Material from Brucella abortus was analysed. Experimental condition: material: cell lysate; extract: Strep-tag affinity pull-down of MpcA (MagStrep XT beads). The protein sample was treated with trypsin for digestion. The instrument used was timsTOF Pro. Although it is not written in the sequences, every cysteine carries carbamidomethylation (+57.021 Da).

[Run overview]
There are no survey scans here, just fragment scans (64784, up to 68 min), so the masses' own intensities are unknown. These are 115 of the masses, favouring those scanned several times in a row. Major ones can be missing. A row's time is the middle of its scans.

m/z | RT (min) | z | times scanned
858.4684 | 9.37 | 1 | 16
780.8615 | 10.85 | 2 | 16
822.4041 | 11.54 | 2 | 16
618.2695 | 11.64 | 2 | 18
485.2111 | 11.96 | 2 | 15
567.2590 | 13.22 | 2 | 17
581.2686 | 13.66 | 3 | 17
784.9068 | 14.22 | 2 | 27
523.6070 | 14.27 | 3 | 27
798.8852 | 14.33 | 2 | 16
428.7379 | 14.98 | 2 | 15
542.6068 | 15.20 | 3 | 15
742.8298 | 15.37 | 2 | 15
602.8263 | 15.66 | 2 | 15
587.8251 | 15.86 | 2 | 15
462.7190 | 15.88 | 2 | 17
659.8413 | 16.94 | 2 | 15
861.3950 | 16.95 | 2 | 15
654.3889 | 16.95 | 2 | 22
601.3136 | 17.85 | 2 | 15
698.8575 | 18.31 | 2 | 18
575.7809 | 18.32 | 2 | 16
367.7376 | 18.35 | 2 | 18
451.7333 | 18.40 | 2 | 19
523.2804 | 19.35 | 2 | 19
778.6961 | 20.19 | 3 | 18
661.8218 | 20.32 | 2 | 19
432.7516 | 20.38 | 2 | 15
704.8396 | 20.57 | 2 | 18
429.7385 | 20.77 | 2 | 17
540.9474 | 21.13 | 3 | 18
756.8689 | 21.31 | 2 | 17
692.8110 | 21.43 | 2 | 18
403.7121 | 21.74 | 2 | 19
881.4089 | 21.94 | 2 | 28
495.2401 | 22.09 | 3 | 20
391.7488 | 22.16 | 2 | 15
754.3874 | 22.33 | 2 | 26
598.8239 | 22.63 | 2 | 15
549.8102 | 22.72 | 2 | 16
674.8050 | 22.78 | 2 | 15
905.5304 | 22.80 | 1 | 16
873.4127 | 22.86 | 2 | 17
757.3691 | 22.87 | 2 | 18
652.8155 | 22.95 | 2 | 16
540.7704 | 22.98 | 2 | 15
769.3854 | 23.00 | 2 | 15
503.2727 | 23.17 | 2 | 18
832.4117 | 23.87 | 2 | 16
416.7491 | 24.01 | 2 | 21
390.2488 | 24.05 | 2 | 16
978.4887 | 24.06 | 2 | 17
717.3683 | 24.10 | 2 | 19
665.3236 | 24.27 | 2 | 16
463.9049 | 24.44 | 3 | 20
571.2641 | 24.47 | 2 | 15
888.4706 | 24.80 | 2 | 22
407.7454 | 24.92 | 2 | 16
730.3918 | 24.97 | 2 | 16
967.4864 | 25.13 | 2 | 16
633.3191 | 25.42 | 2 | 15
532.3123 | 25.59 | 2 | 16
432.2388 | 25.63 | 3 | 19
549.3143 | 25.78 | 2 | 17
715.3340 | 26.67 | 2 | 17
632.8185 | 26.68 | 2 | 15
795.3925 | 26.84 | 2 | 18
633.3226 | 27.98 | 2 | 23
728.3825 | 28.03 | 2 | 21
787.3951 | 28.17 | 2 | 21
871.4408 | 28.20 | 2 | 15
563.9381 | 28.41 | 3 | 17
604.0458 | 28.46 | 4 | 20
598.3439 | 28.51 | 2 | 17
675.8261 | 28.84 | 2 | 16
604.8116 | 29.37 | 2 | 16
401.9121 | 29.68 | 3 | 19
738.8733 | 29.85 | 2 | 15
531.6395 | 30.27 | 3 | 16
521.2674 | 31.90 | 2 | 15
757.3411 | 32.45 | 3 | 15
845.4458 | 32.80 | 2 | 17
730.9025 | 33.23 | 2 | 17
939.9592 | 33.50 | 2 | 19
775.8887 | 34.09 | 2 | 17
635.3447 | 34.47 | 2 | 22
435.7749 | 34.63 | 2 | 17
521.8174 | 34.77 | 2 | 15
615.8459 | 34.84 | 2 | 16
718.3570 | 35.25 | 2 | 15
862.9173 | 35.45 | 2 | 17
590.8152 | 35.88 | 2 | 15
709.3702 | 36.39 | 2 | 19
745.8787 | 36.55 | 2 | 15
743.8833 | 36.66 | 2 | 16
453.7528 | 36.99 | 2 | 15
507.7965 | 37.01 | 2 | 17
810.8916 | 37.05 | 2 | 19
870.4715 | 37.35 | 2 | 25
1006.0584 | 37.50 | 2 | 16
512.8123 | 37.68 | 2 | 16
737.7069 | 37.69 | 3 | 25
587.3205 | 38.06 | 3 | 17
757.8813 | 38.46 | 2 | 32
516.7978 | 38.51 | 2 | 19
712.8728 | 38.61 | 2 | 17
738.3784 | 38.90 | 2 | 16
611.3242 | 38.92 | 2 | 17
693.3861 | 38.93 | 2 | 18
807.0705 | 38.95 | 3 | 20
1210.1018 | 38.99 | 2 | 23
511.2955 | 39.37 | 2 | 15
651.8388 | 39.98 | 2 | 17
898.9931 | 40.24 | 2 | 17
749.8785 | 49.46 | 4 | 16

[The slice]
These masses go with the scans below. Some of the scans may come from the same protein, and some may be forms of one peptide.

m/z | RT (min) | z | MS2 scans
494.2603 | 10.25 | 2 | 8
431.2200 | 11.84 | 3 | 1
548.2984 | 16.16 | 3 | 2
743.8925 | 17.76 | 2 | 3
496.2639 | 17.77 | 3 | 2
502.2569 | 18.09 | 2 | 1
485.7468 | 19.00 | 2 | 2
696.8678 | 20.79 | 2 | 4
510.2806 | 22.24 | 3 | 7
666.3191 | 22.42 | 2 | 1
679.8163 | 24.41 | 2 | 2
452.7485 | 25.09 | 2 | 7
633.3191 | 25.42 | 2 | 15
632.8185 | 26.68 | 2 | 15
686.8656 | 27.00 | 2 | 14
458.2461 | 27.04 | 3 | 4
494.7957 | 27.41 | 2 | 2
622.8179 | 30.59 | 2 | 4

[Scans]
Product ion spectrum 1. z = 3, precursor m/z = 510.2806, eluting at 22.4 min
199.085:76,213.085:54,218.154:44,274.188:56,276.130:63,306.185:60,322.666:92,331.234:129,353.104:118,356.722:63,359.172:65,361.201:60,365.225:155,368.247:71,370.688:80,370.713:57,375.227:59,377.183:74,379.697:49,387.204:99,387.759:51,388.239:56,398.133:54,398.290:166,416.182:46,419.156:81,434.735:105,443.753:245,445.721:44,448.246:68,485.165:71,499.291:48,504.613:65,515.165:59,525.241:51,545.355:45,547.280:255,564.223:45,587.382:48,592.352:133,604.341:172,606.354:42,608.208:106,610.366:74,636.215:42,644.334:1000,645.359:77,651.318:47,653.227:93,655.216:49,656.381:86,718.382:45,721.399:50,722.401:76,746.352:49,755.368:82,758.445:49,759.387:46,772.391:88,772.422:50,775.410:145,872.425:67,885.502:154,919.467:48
Ranked matches:
1. RKLPDFQPGDTVR, secure, 99%
Peak annotations: 274.188 [y2+], 322.666 [y6++], 370.713 [b6-NH3++], 398.290 [b3+], 434.735 [b7-NH3++], 504.613 [p-NH3+++], 547.280 [y5+], 592.352 [b5-H2O+], 610.366 [b5+], 644.334 [y6+], 755.368 [y7-NH3+], 772.391 [y7+], 885.502 [b7+], 919.467 [y8+]

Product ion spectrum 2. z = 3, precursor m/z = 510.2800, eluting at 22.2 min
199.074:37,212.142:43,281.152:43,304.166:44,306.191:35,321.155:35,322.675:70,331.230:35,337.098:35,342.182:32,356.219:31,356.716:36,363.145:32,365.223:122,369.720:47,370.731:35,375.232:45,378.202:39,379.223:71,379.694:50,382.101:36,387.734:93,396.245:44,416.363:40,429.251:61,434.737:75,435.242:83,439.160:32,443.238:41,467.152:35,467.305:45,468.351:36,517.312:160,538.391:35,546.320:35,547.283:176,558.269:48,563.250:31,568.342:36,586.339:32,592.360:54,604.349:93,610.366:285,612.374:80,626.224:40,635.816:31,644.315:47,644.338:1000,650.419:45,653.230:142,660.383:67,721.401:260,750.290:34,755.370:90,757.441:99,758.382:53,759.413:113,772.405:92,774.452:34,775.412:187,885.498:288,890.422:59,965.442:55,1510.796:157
Same precursor as scan 1 and at about the same time. The peaks in common include scan 1's b5+, b7+, y5+, y6+, y6++ and y7+.
Ranked matches:
1. RKLPDFQPGDTVR, probable, 90%
Peak annotations: 322.675 [y6++], 375.232 [y3+], 379.223 [b6++], 434.737 [b7-NH3++], 435.242 [b7-NH3++ isotope], 547.283 [y5+], 592.360 [b5-H2O+], 610.366 [b5+], 644.338 [y6+], 755.370 [y7-NH3+], 757.441 [b6+], 772.405 [y7+], 885.498 [b7+]

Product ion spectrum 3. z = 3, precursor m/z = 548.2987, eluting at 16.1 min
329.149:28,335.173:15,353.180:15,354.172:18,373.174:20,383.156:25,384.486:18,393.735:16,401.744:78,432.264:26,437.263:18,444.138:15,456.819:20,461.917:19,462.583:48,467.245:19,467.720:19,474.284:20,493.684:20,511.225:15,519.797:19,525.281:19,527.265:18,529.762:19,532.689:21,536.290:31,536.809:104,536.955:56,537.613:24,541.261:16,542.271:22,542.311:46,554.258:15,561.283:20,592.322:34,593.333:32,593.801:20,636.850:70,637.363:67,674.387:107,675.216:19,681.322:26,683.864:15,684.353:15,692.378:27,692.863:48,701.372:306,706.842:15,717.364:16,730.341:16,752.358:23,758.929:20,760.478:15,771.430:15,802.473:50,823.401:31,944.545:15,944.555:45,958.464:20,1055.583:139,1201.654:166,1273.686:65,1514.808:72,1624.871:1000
Ranked matches:
1. QLEAEQAAKIEEKR, secure, 99%
Peak annotations: 329.149 [AEQ internal], 353.180 [b3-H2O+], 354.172 [b3-NH3+], 401.744 [y6++], 432.264 [y3+], 437.263 [y7++], 536.809 [y9++], 592.322 [y10-H2O++], 636.850 [y11++], 674.387 [y5+], 681.322 [b6-H2O+], 692.863 [y12-NH3++], 701.372 [y12++], 752.358 [b7-H2O+], 802.473 [y6+], 823.401 [b8-H2O+], 944.555 [y8+], 1055.583 [y9-NH3+], 1201.654 [y10+], 1514.808 [y13+]

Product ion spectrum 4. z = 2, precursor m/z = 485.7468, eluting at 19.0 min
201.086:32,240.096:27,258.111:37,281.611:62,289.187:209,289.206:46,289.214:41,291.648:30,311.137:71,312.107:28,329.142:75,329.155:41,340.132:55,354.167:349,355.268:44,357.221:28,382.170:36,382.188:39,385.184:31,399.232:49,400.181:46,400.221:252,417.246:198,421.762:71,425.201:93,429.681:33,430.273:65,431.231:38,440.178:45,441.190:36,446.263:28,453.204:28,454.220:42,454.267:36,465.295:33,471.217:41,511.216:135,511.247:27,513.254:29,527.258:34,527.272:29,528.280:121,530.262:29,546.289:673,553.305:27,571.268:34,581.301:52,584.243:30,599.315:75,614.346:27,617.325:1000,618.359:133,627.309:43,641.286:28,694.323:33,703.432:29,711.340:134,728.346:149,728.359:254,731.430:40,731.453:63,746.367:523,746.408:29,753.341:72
Ranked matches:
1. (pyro)-QLEAEQAAK, secure, 99%
Peak annotations: 201.086 [EA internal], 289.187 [y3+], 354.167 [b3+], 399.232 [y4-H2O+], 400.181 [AEQA internal], 400.221 [y4-NH3+], 417.246 [y4+], 425.201 [b4+], 528.280 [y5-H2O+], 546.289 [y5+], 599.315 [y6-H2O+], 617.325 [y6+], 728.359 [y7-H2O+], 746.367 [y7+], 753.341 [b7+]

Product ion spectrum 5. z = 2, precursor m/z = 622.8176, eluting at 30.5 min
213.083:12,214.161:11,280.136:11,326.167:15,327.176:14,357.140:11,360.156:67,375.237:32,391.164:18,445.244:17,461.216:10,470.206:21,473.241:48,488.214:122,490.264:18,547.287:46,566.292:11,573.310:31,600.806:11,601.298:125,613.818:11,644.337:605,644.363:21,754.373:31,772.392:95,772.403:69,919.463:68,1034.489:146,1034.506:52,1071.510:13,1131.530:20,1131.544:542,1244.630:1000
Against scan 2, the neutral mass is about 284.20 Da lighter. The peaks in common include that scan's y3+, y5+, y6+ and y7+. Shifted by that mass: that scan's b5+ to 326.167 (b3+ here), b6+ to 473.241 (b4+ here), b7+ to 601.298 (b5+ here).
Ranked matches:
1. LPDFQPGDTVR, secure, 99%
Peak annotations: 326.167 [b3+], 360.156 [PDF internal], 375.237 [y3+], 391.164 [DFQ internal], 445.244 [a4+], 473.241 [b4+], 488.214 [PDFQ internal], 490.264 [y4+], 547.287 [y5+], 601.298 [b5+], 613.818 [p-H2O++], 644.337 [y6+], 772.392 [y7+], 919.463 [y8+], 1034.489 [y9+], 1131.544 [y10+], 1244.630 [p+]

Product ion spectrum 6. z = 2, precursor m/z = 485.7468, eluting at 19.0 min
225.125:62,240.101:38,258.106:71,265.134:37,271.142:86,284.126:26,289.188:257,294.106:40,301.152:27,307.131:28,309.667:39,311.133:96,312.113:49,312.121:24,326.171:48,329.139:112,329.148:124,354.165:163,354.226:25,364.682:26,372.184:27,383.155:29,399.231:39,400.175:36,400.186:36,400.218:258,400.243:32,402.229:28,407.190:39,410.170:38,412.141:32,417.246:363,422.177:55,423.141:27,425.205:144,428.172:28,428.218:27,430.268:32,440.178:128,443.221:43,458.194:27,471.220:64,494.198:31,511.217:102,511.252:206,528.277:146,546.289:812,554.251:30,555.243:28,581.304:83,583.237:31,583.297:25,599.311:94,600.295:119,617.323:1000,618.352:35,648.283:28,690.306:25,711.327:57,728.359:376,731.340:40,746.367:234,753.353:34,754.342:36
Same precursor as scan 4 and at about the same time. The peaks in common include scan 4's b3+, b4+, b7+, y3+, y4+, y5+, y6+ and y7+.
Ranked matches:
1. (pyro)-QLEAEQAAK, secure, 99%
Peak annotations: 225.125 [b2+], 265.134 [y5-NH3++], 271.142 [QAA internal], 289.188 [y3+], 311.133 [AEQ-H2O internal], 326.171 [a3+], 329.148 [AEQ internal], 354.165 [b3+], 364.682 [y7-H2O++], 400.186 [AEQA internal], 400.218 [y4-NH3+], 407.190 [b4-H2O+], 417.246 [y4+], 425.205 [b4+], 528.277 [y5-H2O+], 546.289 [y5+], 554.251 [b5+], 599.311 [y6-H2O+], 600.295 [y6-NH3+], 617.323 [y6+], 728.359 [y7-H2O+], 746.367 [y7+], 753.353 [b7+]

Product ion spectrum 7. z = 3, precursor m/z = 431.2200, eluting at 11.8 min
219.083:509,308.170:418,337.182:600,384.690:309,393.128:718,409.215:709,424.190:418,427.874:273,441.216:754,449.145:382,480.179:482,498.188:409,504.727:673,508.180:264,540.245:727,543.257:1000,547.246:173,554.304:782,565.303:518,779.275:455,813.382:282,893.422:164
Ranked matches:
1. VLADDSHLHER, secure, 99%
Peak annotations: 337.182 [y5-H2O++], 424.190 [y3-NH3+], 441.216 [y3+], 504.727 [y8++], 540.245 [y9++], 554.304 [y4+], 893.422 [y7+]

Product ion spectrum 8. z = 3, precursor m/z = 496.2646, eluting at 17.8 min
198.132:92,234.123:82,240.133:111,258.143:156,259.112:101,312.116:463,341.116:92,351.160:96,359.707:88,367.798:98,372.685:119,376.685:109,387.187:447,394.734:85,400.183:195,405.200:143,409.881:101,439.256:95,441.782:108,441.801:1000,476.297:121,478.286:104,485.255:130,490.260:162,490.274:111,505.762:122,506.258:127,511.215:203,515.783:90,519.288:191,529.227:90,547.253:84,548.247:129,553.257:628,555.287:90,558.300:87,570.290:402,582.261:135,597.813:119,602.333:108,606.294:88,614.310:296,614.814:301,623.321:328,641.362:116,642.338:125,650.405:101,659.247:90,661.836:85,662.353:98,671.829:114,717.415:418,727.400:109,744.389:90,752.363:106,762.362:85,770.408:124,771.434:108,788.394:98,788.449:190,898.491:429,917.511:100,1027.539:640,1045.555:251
Against scan 3, the neutral mass is about 156.10 Da lighter. Moved by the same mass, divided by the ion's charge: scan 3's y8+ to 788.449 (y7+ here), y10+ to 1045.555 (y9+ here), y12++ to 623.321 (y11++ here).
Ranked matches:
1. QLEAEQAAKIEEK, secure, 99%
Peak annotations: 258.143 [y2-H2O+], 387.187 [y3-H2O+], 394.734 [y7++], 400.183 [AEQA internal], 405.200 [y3+], 485.255 [b9++], 490.260 [p-H2O+++], 614.310 [y11-H2O++], 614.814 [y11-NH3++], 623.321 [y11++], 661.836 [b12-H2O++], 717.415 [y6+], 752.363 [b7-H2O+], 771.434 [y7-NH3+], 788.449 [y7+], 1027.539 [y9-H2O+], 1045.555 [y9+]

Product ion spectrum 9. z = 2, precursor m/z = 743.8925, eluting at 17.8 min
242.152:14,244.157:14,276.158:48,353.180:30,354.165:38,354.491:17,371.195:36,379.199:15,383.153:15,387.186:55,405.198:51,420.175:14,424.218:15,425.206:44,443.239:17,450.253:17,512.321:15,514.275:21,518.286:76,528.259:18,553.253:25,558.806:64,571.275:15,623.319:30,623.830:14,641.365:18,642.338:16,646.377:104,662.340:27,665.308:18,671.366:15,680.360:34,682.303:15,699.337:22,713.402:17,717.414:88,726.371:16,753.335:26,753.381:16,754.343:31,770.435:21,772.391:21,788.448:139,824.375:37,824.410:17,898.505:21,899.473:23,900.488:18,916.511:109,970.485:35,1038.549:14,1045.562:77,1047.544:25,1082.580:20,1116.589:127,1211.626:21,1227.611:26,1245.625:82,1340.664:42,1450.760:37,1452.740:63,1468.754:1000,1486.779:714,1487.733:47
The same neutral mass as scan 8, in a different charge state and at about the same time. The peaks in common include that scan's y3+, y6+, y7+, y9+ and y11++.
Ranked matches:
1. QLEAEQAAKIEEK, secure, 99%
Peak annotations: 242.152 [b2+], 276.158 [y2+], 353.180 [b3-H2O+], 354.165 [b3-NH3+], 371.195 [b3+], 387.186 [y3-H2O+], 405.198 [y3+], 424.218 [b4-H2O+], 425.206 [b4-NH3+], 450.253 [y8-NH3++], 514.275 [y9-H2O++], 518.286 [y4+], 553.253 [b5-H2O+], 558.806 [y10++], 571.275 [b5+], 623.319 [y11++], 646.377 [y5+], 682.303 [b6-NH3+], 699.337 [b6+], 717.414 [y6+], 753.335 [b7-NH3+], 770.435 [y7-H2O+], 788.448 [y7+], 824.375 [b8-NH3+], 898.505 [y8-H2O+], 899.473 [y8-NH3+], 916.511 [y8+], 1045.562 [y9+], 1082.580 [b10+], 1116.589 [y10+], 1211.626 [b11+], 1227.611 [y11-H2O+], 1245.625 [y11+], 1340.664 [b12+], 1486.779 [p+]

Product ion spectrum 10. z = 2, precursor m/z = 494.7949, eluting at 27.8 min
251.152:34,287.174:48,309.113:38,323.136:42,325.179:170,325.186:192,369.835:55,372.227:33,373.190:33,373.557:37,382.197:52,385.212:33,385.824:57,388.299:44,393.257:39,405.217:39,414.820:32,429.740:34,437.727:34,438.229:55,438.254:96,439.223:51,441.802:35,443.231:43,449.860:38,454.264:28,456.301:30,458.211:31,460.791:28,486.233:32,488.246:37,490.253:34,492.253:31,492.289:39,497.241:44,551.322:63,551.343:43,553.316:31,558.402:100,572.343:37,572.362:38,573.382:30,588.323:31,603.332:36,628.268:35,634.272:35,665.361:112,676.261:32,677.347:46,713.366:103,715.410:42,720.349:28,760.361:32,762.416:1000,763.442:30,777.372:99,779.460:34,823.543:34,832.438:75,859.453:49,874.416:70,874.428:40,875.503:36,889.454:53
Ranked matches:
1. ILPNIYQK, secure, 98%
Peak annotations: 325.186 [LPN internal], 405.217 [IYQ internal], 429.740 [y7-NH3++], 438.229 [y3+], 438.254 [y7++], 551.322 [y4+], 665.361 [y5+], 762.416 [y6+], 875.503 [y7+]

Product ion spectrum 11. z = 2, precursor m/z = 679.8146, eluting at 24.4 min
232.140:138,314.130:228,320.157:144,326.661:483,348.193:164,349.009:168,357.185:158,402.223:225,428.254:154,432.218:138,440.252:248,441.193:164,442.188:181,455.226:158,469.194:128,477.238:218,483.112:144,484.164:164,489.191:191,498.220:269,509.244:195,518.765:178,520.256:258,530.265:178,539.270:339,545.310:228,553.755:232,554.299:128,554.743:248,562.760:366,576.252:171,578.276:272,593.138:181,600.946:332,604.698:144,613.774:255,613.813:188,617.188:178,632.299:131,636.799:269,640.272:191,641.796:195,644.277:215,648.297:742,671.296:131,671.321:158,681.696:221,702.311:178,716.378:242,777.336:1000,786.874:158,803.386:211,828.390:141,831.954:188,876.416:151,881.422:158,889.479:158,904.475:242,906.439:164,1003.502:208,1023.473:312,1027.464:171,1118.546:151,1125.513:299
Ranked matches:
1. YATFVEESAEGR, secure, 99%
Peak annotations: 232.140 [y2+], 348.193 [TFV internal], 432.218 [y4+], 553.755 [y10-H2O++], 562.760 [y10++], 648.297 [y6+], 671.296 [p-NH3++], 777.336 [y7+], 876.416 [y8+], 1023.473 [y9+]

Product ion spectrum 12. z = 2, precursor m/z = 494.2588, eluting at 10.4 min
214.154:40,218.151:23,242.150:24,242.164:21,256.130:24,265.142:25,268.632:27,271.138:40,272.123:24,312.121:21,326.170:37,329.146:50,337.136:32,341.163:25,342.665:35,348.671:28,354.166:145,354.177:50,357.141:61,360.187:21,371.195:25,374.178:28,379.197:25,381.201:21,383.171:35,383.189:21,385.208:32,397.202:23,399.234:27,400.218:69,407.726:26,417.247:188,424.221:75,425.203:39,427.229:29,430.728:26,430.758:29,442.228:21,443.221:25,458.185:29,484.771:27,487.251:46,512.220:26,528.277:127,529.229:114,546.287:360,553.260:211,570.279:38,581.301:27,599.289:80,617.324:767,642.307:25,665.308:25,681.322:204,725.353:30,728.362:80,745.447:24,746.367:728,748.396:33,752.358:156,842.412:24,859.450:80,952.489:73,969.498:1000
Compared with scan 4, this peptide measures about 17.02 Da heavier. Recurring here: scan 4's y4+, y5+, y6+ and y7+. Moved by the same mass: that scan's b3+ to 371.195, b4+ to 442.228.
Ranked matches:
1. QLEAEQAAK, secure, 99%
Peak annotations: 214.154 [a2+], 218.151 [y2+], 242.150 [b2+], 271.138 [QAA internal], 329.146 [AEQ internal], 354.166 [b3-NH3+], 371.195 [b3+], 399.234 [y4-H2O+], 400.218 [y4-NH3+], 417.247 [y4+], 424.221 [b4-H2O+], 425.203 [b4-NH3+], 442.228 [b4+], 458.185 [EAEQ internal], 528.277 [y5-H2O+], 546.287 [y5+], 553.260 [b5-H2O+], 617.324 [y6+], 681.322 [b6-H2O+], 728.362 [y7-H2O+], 746.367 [y7+], 752.358 [b7-H2O+], 859.450 [y8+]

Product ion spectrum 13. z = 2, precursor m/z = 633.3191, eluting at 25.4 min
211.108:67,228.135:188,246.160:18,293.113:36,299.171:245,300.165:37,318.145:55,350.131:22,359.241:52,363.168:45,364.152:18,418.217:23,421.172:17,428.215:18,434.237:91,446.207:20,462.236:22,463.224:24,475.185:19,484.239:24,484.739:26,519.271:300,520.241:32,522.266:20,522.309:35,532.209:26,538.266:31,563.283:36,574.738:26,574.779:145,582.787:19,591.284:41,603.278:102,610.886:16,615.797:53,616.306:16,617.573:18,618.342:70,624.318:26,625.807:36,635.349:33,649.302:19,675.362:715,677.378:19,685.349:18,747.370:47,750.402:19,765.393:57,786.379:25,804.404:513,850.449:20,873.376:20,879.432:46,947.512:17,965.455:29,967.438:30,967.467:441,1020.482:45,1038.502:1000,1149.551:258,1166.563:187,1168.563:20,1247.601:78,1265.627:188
Ranked matches:
1. VQAYEGVCIAR, secure, 99%
Peak annotations: 211.108 [b2-NH3+], 228.135 [b2+], 246.160 [y2+], 293.113 [YE internal], 299.171 [b3+], 359.241 [y3+], 363.168 [QAY internal], 364.152 [AYE internal], 421.172 [AYEG internal], 462.236 [b4+], 484.239 [y8++], 484.739 [y8++ isotope], 519.271 [y4+], 563.283 [a5+], 574.779 [y10-H2O++], 591.284 [b5+], 618.342 [y5+], 624.318 [p-H2O++], 675.362 [y6+], 747.370 [b7+], 804.404 [y7+], 967.467 [y8+], 1020.482 [b9+], 1038.502 [y9+], 1149.551 [y10-NH3+], 1166.563 [y10+], 1265.627 [p+]

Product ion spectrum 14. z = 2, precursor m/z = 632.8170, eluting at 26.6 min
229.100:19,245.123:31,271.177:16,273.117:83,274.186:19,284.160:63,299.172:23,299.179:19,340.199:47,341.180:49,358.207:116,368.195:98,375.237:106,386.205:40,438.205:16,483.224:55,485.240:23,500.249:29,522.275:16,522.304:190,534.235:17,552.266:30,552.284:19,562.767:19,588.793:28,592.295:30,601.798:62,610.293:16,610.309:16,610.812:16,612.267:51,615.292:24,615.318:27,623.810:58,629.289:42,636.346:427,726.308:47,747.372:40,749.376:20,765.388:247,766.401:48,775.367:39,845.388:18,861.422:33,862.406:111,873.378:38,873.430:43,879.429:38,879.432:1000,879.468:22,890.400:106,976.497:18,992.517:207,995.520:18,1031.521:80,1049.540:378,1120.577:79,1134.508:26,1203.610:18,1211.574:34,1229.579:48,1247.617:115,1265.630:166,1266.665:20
Ranked matches:
1. SGAGLNENFTVR, secure, 99%
Peak annotations: 245.123 [a4+], 273.117 [b4+], 274.186 [y2+], 299.172 [GAGL internal], 358.207 [y3-NH3+], 368.195 [b5-H2O+], 375.237 [y3+], 386.205 [b5+], 483.224 [b6-NH3+], 500.249 [b6+], 522.304 [y4+], 552.284 [y10-NH3++], 612.267 [b7-NH3+], 623.810 [p-H2O++], 629.289 [b7+], 636.346 [y5+], 726.308 [b8-NH3+], 747.372 [y6-H2O+], 765.388 [y6+], 861.422 [y7-H2O+], 862.406 [y7-NH3+], 873.378 [b9-NH3+], 879.432 [y7+], 890.400 [b9+], 992.517 [y8+], 1031.521 [y9-H2O+], 1049.540 [y9+], 1120.577 [y10+]

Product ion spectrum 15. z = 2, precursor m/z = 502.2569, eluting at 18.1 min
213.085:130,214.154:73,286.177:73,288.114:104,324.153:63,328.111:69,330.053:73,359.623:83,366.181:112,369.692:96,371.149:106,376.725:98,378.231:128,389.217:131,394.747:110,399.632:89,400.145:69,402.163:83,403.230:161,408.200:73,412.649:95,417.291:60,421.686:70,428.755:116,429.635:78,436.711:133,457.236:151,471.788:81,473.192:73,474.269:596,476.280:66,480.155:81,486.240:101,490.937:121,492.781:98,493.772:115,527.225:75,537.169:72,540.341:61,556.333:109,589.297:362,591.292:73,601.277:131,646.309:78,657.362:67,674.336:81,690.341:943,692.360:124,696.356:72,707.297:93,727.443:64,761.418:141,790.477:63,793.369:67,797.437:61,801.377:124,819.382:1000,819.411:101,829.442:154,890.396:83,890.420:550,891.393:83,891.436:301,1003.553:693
Ranked matches:
1. LAETDALDR, secure, 99%
Peak annotations: 286.177 [a3+], 403.230 [y3+], 436.711 [y8-H2O++], 457.236 [y4-NH3+], 474.269 [y4+], 589.297 [y5+], 601.277 [b6+], 690.341 [y6+], 696.356 [b7-H2O+], 801.377 [y7-H2O+], 819.382 [y7+], 890.420 [y8+]

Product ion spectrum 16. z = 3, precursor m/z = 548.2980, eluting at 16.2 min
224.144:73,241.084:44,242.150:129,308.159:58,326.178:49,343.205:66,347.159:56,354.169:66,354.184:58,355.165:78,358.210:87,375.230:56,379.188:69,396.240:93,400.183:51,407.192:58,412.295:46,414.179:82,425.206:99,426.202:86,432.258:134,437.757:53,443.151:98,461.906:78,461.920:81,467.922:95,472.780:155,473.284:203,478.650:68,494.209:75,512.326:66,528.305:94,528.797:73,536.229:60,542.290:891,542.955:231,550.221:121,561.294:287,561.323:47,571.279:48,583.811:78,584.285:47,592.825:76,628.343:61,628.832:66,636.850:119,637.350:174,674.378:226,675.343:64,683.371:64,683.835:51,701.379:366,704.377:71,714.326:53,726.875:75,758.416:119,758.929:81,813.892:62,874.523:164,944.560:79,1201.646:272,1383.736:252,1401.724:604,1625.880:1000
Same precursor as scan 3 and at about the same time. Recurring here: that scan's y3+, y5+, y8+, y10+, y11++ and y12++.
Ranked matches:
1. QLEAEQAAKIEEKR, secure, 99%
Peak annotations: 242.150 [b2+], 354.169 [b3-NH3+], 400.183 [AEQA internal], 425.206 [b4-NH3+], 432.258 [y3+], 472.780 [y8++], 528.305 [y9-NH3++], 542.290 [p-H2O+++], 561.294 [y4+], 571.279 [b5+], 592.825 [y10-NH3++], 628.343 [y11-NH3++], 636.850 [y11++], 637.350 [y11++ isotope], 674.378 [y5+], 701.379 [y12++], 944.560 [y8+], 1201.646 [y10+], 1383.736 [y12-H2O+], 1401.724 [y12+]

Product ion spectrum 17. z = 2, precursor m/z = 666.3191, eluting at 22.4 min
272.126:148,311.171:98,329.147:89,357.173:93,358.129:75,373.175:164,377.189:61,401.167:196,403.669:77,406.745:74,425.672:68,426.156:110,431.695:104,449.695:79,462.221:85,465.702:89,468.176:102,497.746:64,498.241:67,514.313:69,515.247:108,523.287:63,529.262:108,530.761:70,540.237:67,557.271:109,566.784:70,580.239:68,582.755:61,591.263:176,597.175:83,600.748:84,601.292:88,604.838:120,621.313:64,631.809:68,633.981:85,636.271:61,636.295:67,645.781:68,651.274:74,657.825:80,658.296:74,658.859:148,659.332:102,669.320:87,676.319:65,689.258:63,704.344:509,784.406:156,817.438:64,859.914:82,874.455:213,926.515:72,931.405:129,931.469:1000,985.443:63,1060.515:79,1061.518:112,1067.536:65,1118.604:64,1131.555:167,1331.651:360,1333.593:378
Ranked matches:
1. AEAEGGLLEEDAK, secure, 99%
Peak annotations: 272.126 [b3+], 373.175 [a4+], 401.167 [b4+], 462.221 [y4+], 530.761 [y10++], 557.271 [y11-H2O++], 591.263 [y5+], 704.344 [y6+], 817.438 [y7+], 874.455 [y8+], 931.469 [y9+], 1060.515 [y10+], 1131.555 [y11+]

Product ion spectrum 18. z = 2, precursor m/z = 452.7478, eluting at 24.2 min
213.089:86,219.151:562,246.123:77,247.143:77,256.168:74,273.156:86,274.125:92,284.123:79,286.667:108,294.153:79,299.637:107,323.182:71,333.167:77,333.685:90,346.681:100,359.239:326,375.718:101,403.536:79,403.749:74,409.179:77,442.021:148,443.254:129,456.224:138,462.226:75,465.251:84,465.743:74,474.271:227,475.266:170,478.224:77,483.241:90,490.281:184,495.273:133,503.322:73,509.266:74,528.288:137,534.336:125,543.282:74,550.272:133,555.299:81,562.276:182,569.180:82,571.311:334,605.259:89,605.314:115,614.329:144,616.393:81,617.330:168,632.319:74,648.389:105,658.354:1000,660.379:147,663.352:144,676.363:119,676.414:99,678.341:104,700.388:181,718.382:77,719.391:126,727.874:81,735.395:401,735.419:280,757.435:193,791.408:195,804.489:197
Ranked matches:
1. FVSPDAIR, secure, 99%
Peak annotations: 219.151 [a2+], 247.143 [b2+], 284.123 [PDA internal], 359.239 [y3+], 474.271 [y4+], 571.311 [y5+], 658.354 [y6+], 757.435 [y7+]

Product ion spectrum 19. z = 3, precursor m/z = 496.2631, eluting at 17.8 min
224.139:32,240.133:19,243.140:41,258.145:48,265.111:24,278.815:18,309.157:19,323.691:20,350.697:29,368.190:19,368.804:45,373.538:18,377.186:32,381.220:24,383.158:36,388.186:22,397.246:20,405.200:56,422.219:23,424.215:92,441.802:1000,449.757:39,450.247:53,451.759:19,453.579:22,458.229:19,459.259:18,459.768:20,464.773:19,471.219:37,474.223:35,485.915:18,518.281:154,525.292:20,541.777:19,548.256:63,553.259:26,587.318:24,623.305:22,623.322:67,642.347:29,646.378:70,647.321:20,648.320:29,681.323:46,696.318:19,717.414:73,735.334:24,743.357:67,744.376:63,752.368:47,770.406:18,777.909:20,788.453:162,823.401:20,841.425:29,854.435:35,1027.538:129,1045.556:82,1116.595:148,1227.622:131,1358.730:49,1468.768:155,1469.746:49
Same neutral mass as scan 9, at another charge and at about the same time. The peaks in common include scan 9's y3+, y4+, y5+, y6+, y7+, y9+, y10+ and y11++.
Ranked matches:
1. QLEAEQAAKIEEK, secure, 99%
Peak annotations: 224.139 [b2-H2O+], 258.145 [y2-H2O+], 323.691 [y5++], 350.697 [y6-NH3++], 405.200 [y3+], 424.215 [b4-H2O+], 449.757 [y8-H2O++], 450.247 [y8-NH3++], 453.579 [y12+++], 518.281 [y4+], 553.259 [b5-H2O+], 623.322 [y11++], 646.378 [y5+], 681.323 [b6-H2O+], 717.414 [y6+], 752.368 [b7-H2O+], 788.453 [y7+], 823.401 [b8-H2O+], 1027.538 [y9-H2O+], 1045.556 [y9+], 1116.595 [y10+], 1227.622 [y11-H2O+], 1358.730 [y12+]

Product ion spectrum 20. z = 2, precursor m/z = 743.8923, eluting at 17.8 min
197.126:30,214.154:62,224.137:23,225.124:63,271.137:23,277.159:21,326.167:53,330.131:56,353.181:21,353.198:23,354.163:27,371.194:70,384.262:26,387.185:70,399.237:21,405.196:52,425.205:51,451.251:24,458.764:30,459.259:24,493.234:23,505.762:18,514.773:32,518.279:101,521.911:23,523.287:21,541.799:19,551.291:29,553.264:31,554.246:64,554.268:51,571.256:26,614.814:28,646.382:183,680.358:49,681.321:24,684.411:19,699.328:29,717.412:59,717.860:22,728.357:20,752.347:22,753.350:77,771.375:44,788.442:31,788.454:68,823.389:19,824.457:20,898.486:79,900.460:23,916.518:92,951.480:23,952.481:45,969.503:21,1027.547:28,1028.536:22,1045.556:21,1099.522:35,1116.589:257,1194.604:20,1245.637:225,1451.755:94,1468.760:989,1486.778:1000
The same precursor as scan 9 and at about the same time. Recurring here: scan 9's y4+, y5+, y6+, y7+, y8+, y9+, y10+ and y11+.
Ranked matches:
1. QLEAEQAAKIEEK, secure, 99%
Peak annotations: 214.154 [a2+], 224.137 [b2-H2O+], 225.124 [b2-NH3+], 330.131 [EAE internal], 353.181 [b3-H2O+], 354.163 [b3-NH3+], 371.194 [b3+], 384.262 [AAKI internal], 387.185 [y3-H2O+], 399.237 [QAAK internal], 405.196 [y3+], 425.205 [b4-NH3+], 458.764 [y8++], 514.773 [y9-NH3++], 518.279 [y4+], 523.287 [y9++], 541.799 [b10++], 553.264 [b5-H2O+], 554.246 [b5-NH3+], 614.814 [y11-NH3++], 646.382 [y5+], 681.321 [b6-H2O+], 699.328 [b6+], 717.412 [y6+], 752.347 [b7-H2O+], 753.350 [b7-NH3+], 788.454 [y7+], 823.389 [b8-H2O+], 898.486 [y8-H2O+], 916.518 [y8+], 951.480 [b9-H2O+], 952.481 [b9-NH3+], 969.503 [b9+], 1027.547 [y9-H2O+], 1028.536 [y9-NH3+], 1045.556 [y9+], 1116.589 [y10+], 1194.604 [b11-NH3+], 1245.637 [y11+], 1486.778 [p+]

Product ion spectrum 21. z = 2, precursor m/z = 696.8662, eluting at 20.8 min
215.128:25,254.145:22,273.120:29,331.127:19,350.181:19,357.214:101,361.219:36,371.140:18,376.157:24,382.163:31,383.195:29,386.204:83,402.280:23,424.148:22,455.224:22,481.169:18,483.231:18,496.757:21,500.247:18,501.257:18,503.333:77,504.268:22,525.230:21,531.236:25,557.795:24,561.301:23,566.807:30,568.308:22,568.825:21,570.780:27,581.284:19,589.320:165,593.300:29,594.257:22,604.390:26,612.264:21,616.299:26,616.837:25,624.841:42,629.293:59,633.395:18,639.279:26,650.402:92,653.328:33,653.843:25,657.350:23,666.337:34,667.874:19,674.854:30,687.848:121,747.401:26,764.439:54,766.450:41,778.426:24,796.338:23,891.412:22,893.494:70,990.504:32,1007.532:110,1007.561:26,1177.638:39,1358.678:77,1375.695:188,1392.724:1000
Relative to scan 14, the neutral mass is about 128.10 Da heavier. Recurring here: that scan's b4+, b5+, b6+ and b7+. Moved by the same mass: that scan's y2+ to 402.280 (y3+ here), y3+ to 503.333 (y4+ here), y4+ to 650.402 (y5+ here), y5+ to 764.439 (y6+ here), y6+ to 893.494 (y7+ here).
Ranked matches:
1. SGAGLNENFTVRK, secure, 99%
Peak annotations: 273.120 [b4+], 386.204 [b5+], 402.280 [y3+], 500.247 [b6+], 503.333 [y4+], 504.268 [y8++], 589.320 [y10++], 612.264 [b7-NH3+], 624.841 [y11++], 629.293 [b7+], 650.402 [y5+], 764.439 [y6+], 893.494 [y7+], 990.504 [y8-NH3+], 1007.532 [y8+], 1177.638 [y10+], 1392.724 [p+]

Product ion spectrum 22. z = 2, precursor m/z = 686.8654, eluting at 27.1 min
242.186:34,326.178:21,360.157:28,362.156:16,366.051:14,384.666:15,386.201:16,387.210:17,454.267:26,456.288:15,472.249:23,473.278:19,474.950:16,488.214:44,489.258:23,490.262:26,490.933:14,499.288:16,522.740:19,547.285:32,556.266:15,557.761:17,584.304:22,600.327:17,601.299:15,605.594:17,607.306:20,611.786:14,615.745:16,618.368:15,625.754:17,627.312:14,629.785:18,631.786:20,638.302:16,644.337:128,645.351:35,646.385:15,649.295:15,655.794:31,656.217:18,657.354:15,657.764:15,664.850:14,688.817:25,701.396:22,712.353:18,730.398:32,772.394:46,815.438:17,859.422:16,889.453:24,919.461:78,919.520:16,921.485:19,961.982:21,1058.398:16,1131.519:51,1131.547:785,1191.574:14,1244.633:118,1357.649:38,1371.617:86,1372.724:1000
Compared with scan 5, the neutral mass is about 128.10 Da heavier. Recurring here: that scan's y4+, y5+, y6+, y7+, y8+ and y10+. Shifted by that mass: that scan's b3+ to 454.267 (b4+ here).
Ranked matches:
1. KLPDFQPGDTVR, secure, 99%
Peak annotations: 242.186 [b2+], 360.157 [PDF internal], 454.267 [b4+], 472.249 [y4-H2O+], 488.214 [PDFQ internal], 490.262 [y4+], 547.285 [y5+], 557.761 [y10-NH3++], 584.304 [b5-NH3+], 627.312 [y6-NH3+], 644.337 [y6+], 772.394 [y7+], 919.461 [y8+], 1131.547 [y10+], 1244.633 [y11+], 1372.724 [p+]

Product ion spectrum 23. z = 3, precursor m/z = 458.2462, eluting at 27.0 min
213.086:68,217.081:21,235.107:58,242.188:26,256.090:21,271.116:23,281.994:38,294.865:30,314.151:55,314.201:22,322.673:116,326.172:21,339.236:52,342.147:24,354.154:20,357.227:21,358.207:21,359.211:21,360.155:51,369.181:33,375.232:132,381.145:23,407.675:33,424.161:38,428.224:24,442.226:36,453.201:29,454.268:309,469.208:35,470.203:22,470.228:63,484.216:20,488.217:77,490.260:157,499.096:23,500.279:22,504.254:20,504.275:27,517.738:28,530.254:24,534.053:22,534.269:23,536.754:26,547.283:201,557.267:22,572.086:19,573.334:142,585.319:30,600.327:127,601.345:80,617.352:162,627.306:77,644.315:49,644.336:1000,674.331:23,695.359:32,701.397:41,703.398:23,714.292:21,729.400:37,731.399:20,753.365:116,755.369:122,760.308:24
The same neutral mass as scan 22, at another charge and at about the same time. The peaks in common include that scan's b2+, b4+, y4+, y5+ and y6+.
Ranked matches:
1. KLPDFQPGDTVR, secure, 99%
Peak annotations: 213.086 [PD internal], 217.081 [DT internal], 242.188 [b2+], 322.673 [y6++], 326.172 [LPD internal], 339.236 [b3+], 357.227 [y3-H2O+], 358.207 [y3-NH3+], 360.155 [PDF internal], 375.232 [y3+], 454.268 [b4+], 470.228 [PGDTV internal], 488.217 [PDFQ internal], 490.260 [y4+], 530.254 [y5-NH3+], 547.283 [y5+], 557.267 [y10-H2O++], 601.345 [b5+], 627.306 [y6-NH3+], 644.336 [y6+], 701.397 [a6+], 729.400 [b6+], 755.369 [y7-NH3+]

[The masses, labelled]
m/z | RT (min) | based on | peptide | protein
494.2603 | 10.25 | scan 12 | QLEAEQAAK | rplS
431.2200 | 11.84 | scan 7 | VLADDSHLHER | 2-oxoadipate dioxygenase/decarboxylase (Q579C6)
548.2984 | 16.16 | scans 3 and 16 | QLEAEQAAKIEEKR | rplS
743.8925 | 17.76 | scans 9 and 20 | QLEAEQAAKIEEK | rplS
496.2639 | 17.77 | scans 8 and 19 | QLEAEQAAKIEEK | rplS
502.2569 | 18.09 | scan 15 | LAETDALDR | 2-oxoadipate dioxygenase/decarboxylase (Q579C6)
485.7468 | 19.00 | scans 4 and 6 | (pyro)-QLEAEQAAK | rplS
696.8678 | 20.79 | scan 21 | SGAGLNENFTVRK | rplS
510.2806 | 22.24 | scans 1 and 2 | RKLPDFQPGDTVR | rplS
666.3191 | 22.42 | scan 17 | AEAEGGLLEEDAK | 2-oxoadipate dioxygenase/decarboxylase (Q579C6)
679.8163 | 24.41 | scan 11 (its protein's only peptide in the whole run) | YATFVEESAEGR | Methyltransferase (Q579N8) (rests on one peptide)
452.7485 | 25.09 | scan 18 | FVSPDAIR | 2-oxoadipate dioxygenase/decarboxylase (Q579C6)
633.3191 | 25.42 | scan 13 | VQAYEGVCIAR | rplS
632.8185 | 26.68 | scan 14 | SGAGLNENFTVR | rplS
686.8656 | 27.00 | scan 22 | KLPDFQPGDTVR | rplS
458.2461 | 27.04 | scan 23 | KLPDFQPGDTVR | rplS
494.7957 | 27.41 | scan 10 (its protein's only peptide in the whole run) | ILPNIYQK | ddlB (rests on one peptide)
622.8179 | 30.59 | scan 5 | LPDFQPGDTVR | rplS

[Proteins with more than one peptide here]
- Scans 1, 2, 3, 4, 5, 6, 8, 9, 12, 13, 14, 16, 19, 20, 21, 22 and 23: 9 peptides of Large ribosomal subunit protein bL19 (rplS, Q57AY9). These scans cover residues 7-32 and 45-68 of its 145 residues.
- Scans 7, 15, 17 and 18: 4 peptides of 2-oxoadipate dioxygenase/decarboxylase (BruAb2_0326, Q579C6). These scans cover residues 6-13, 45-64 and 168-180 of its 466 residues.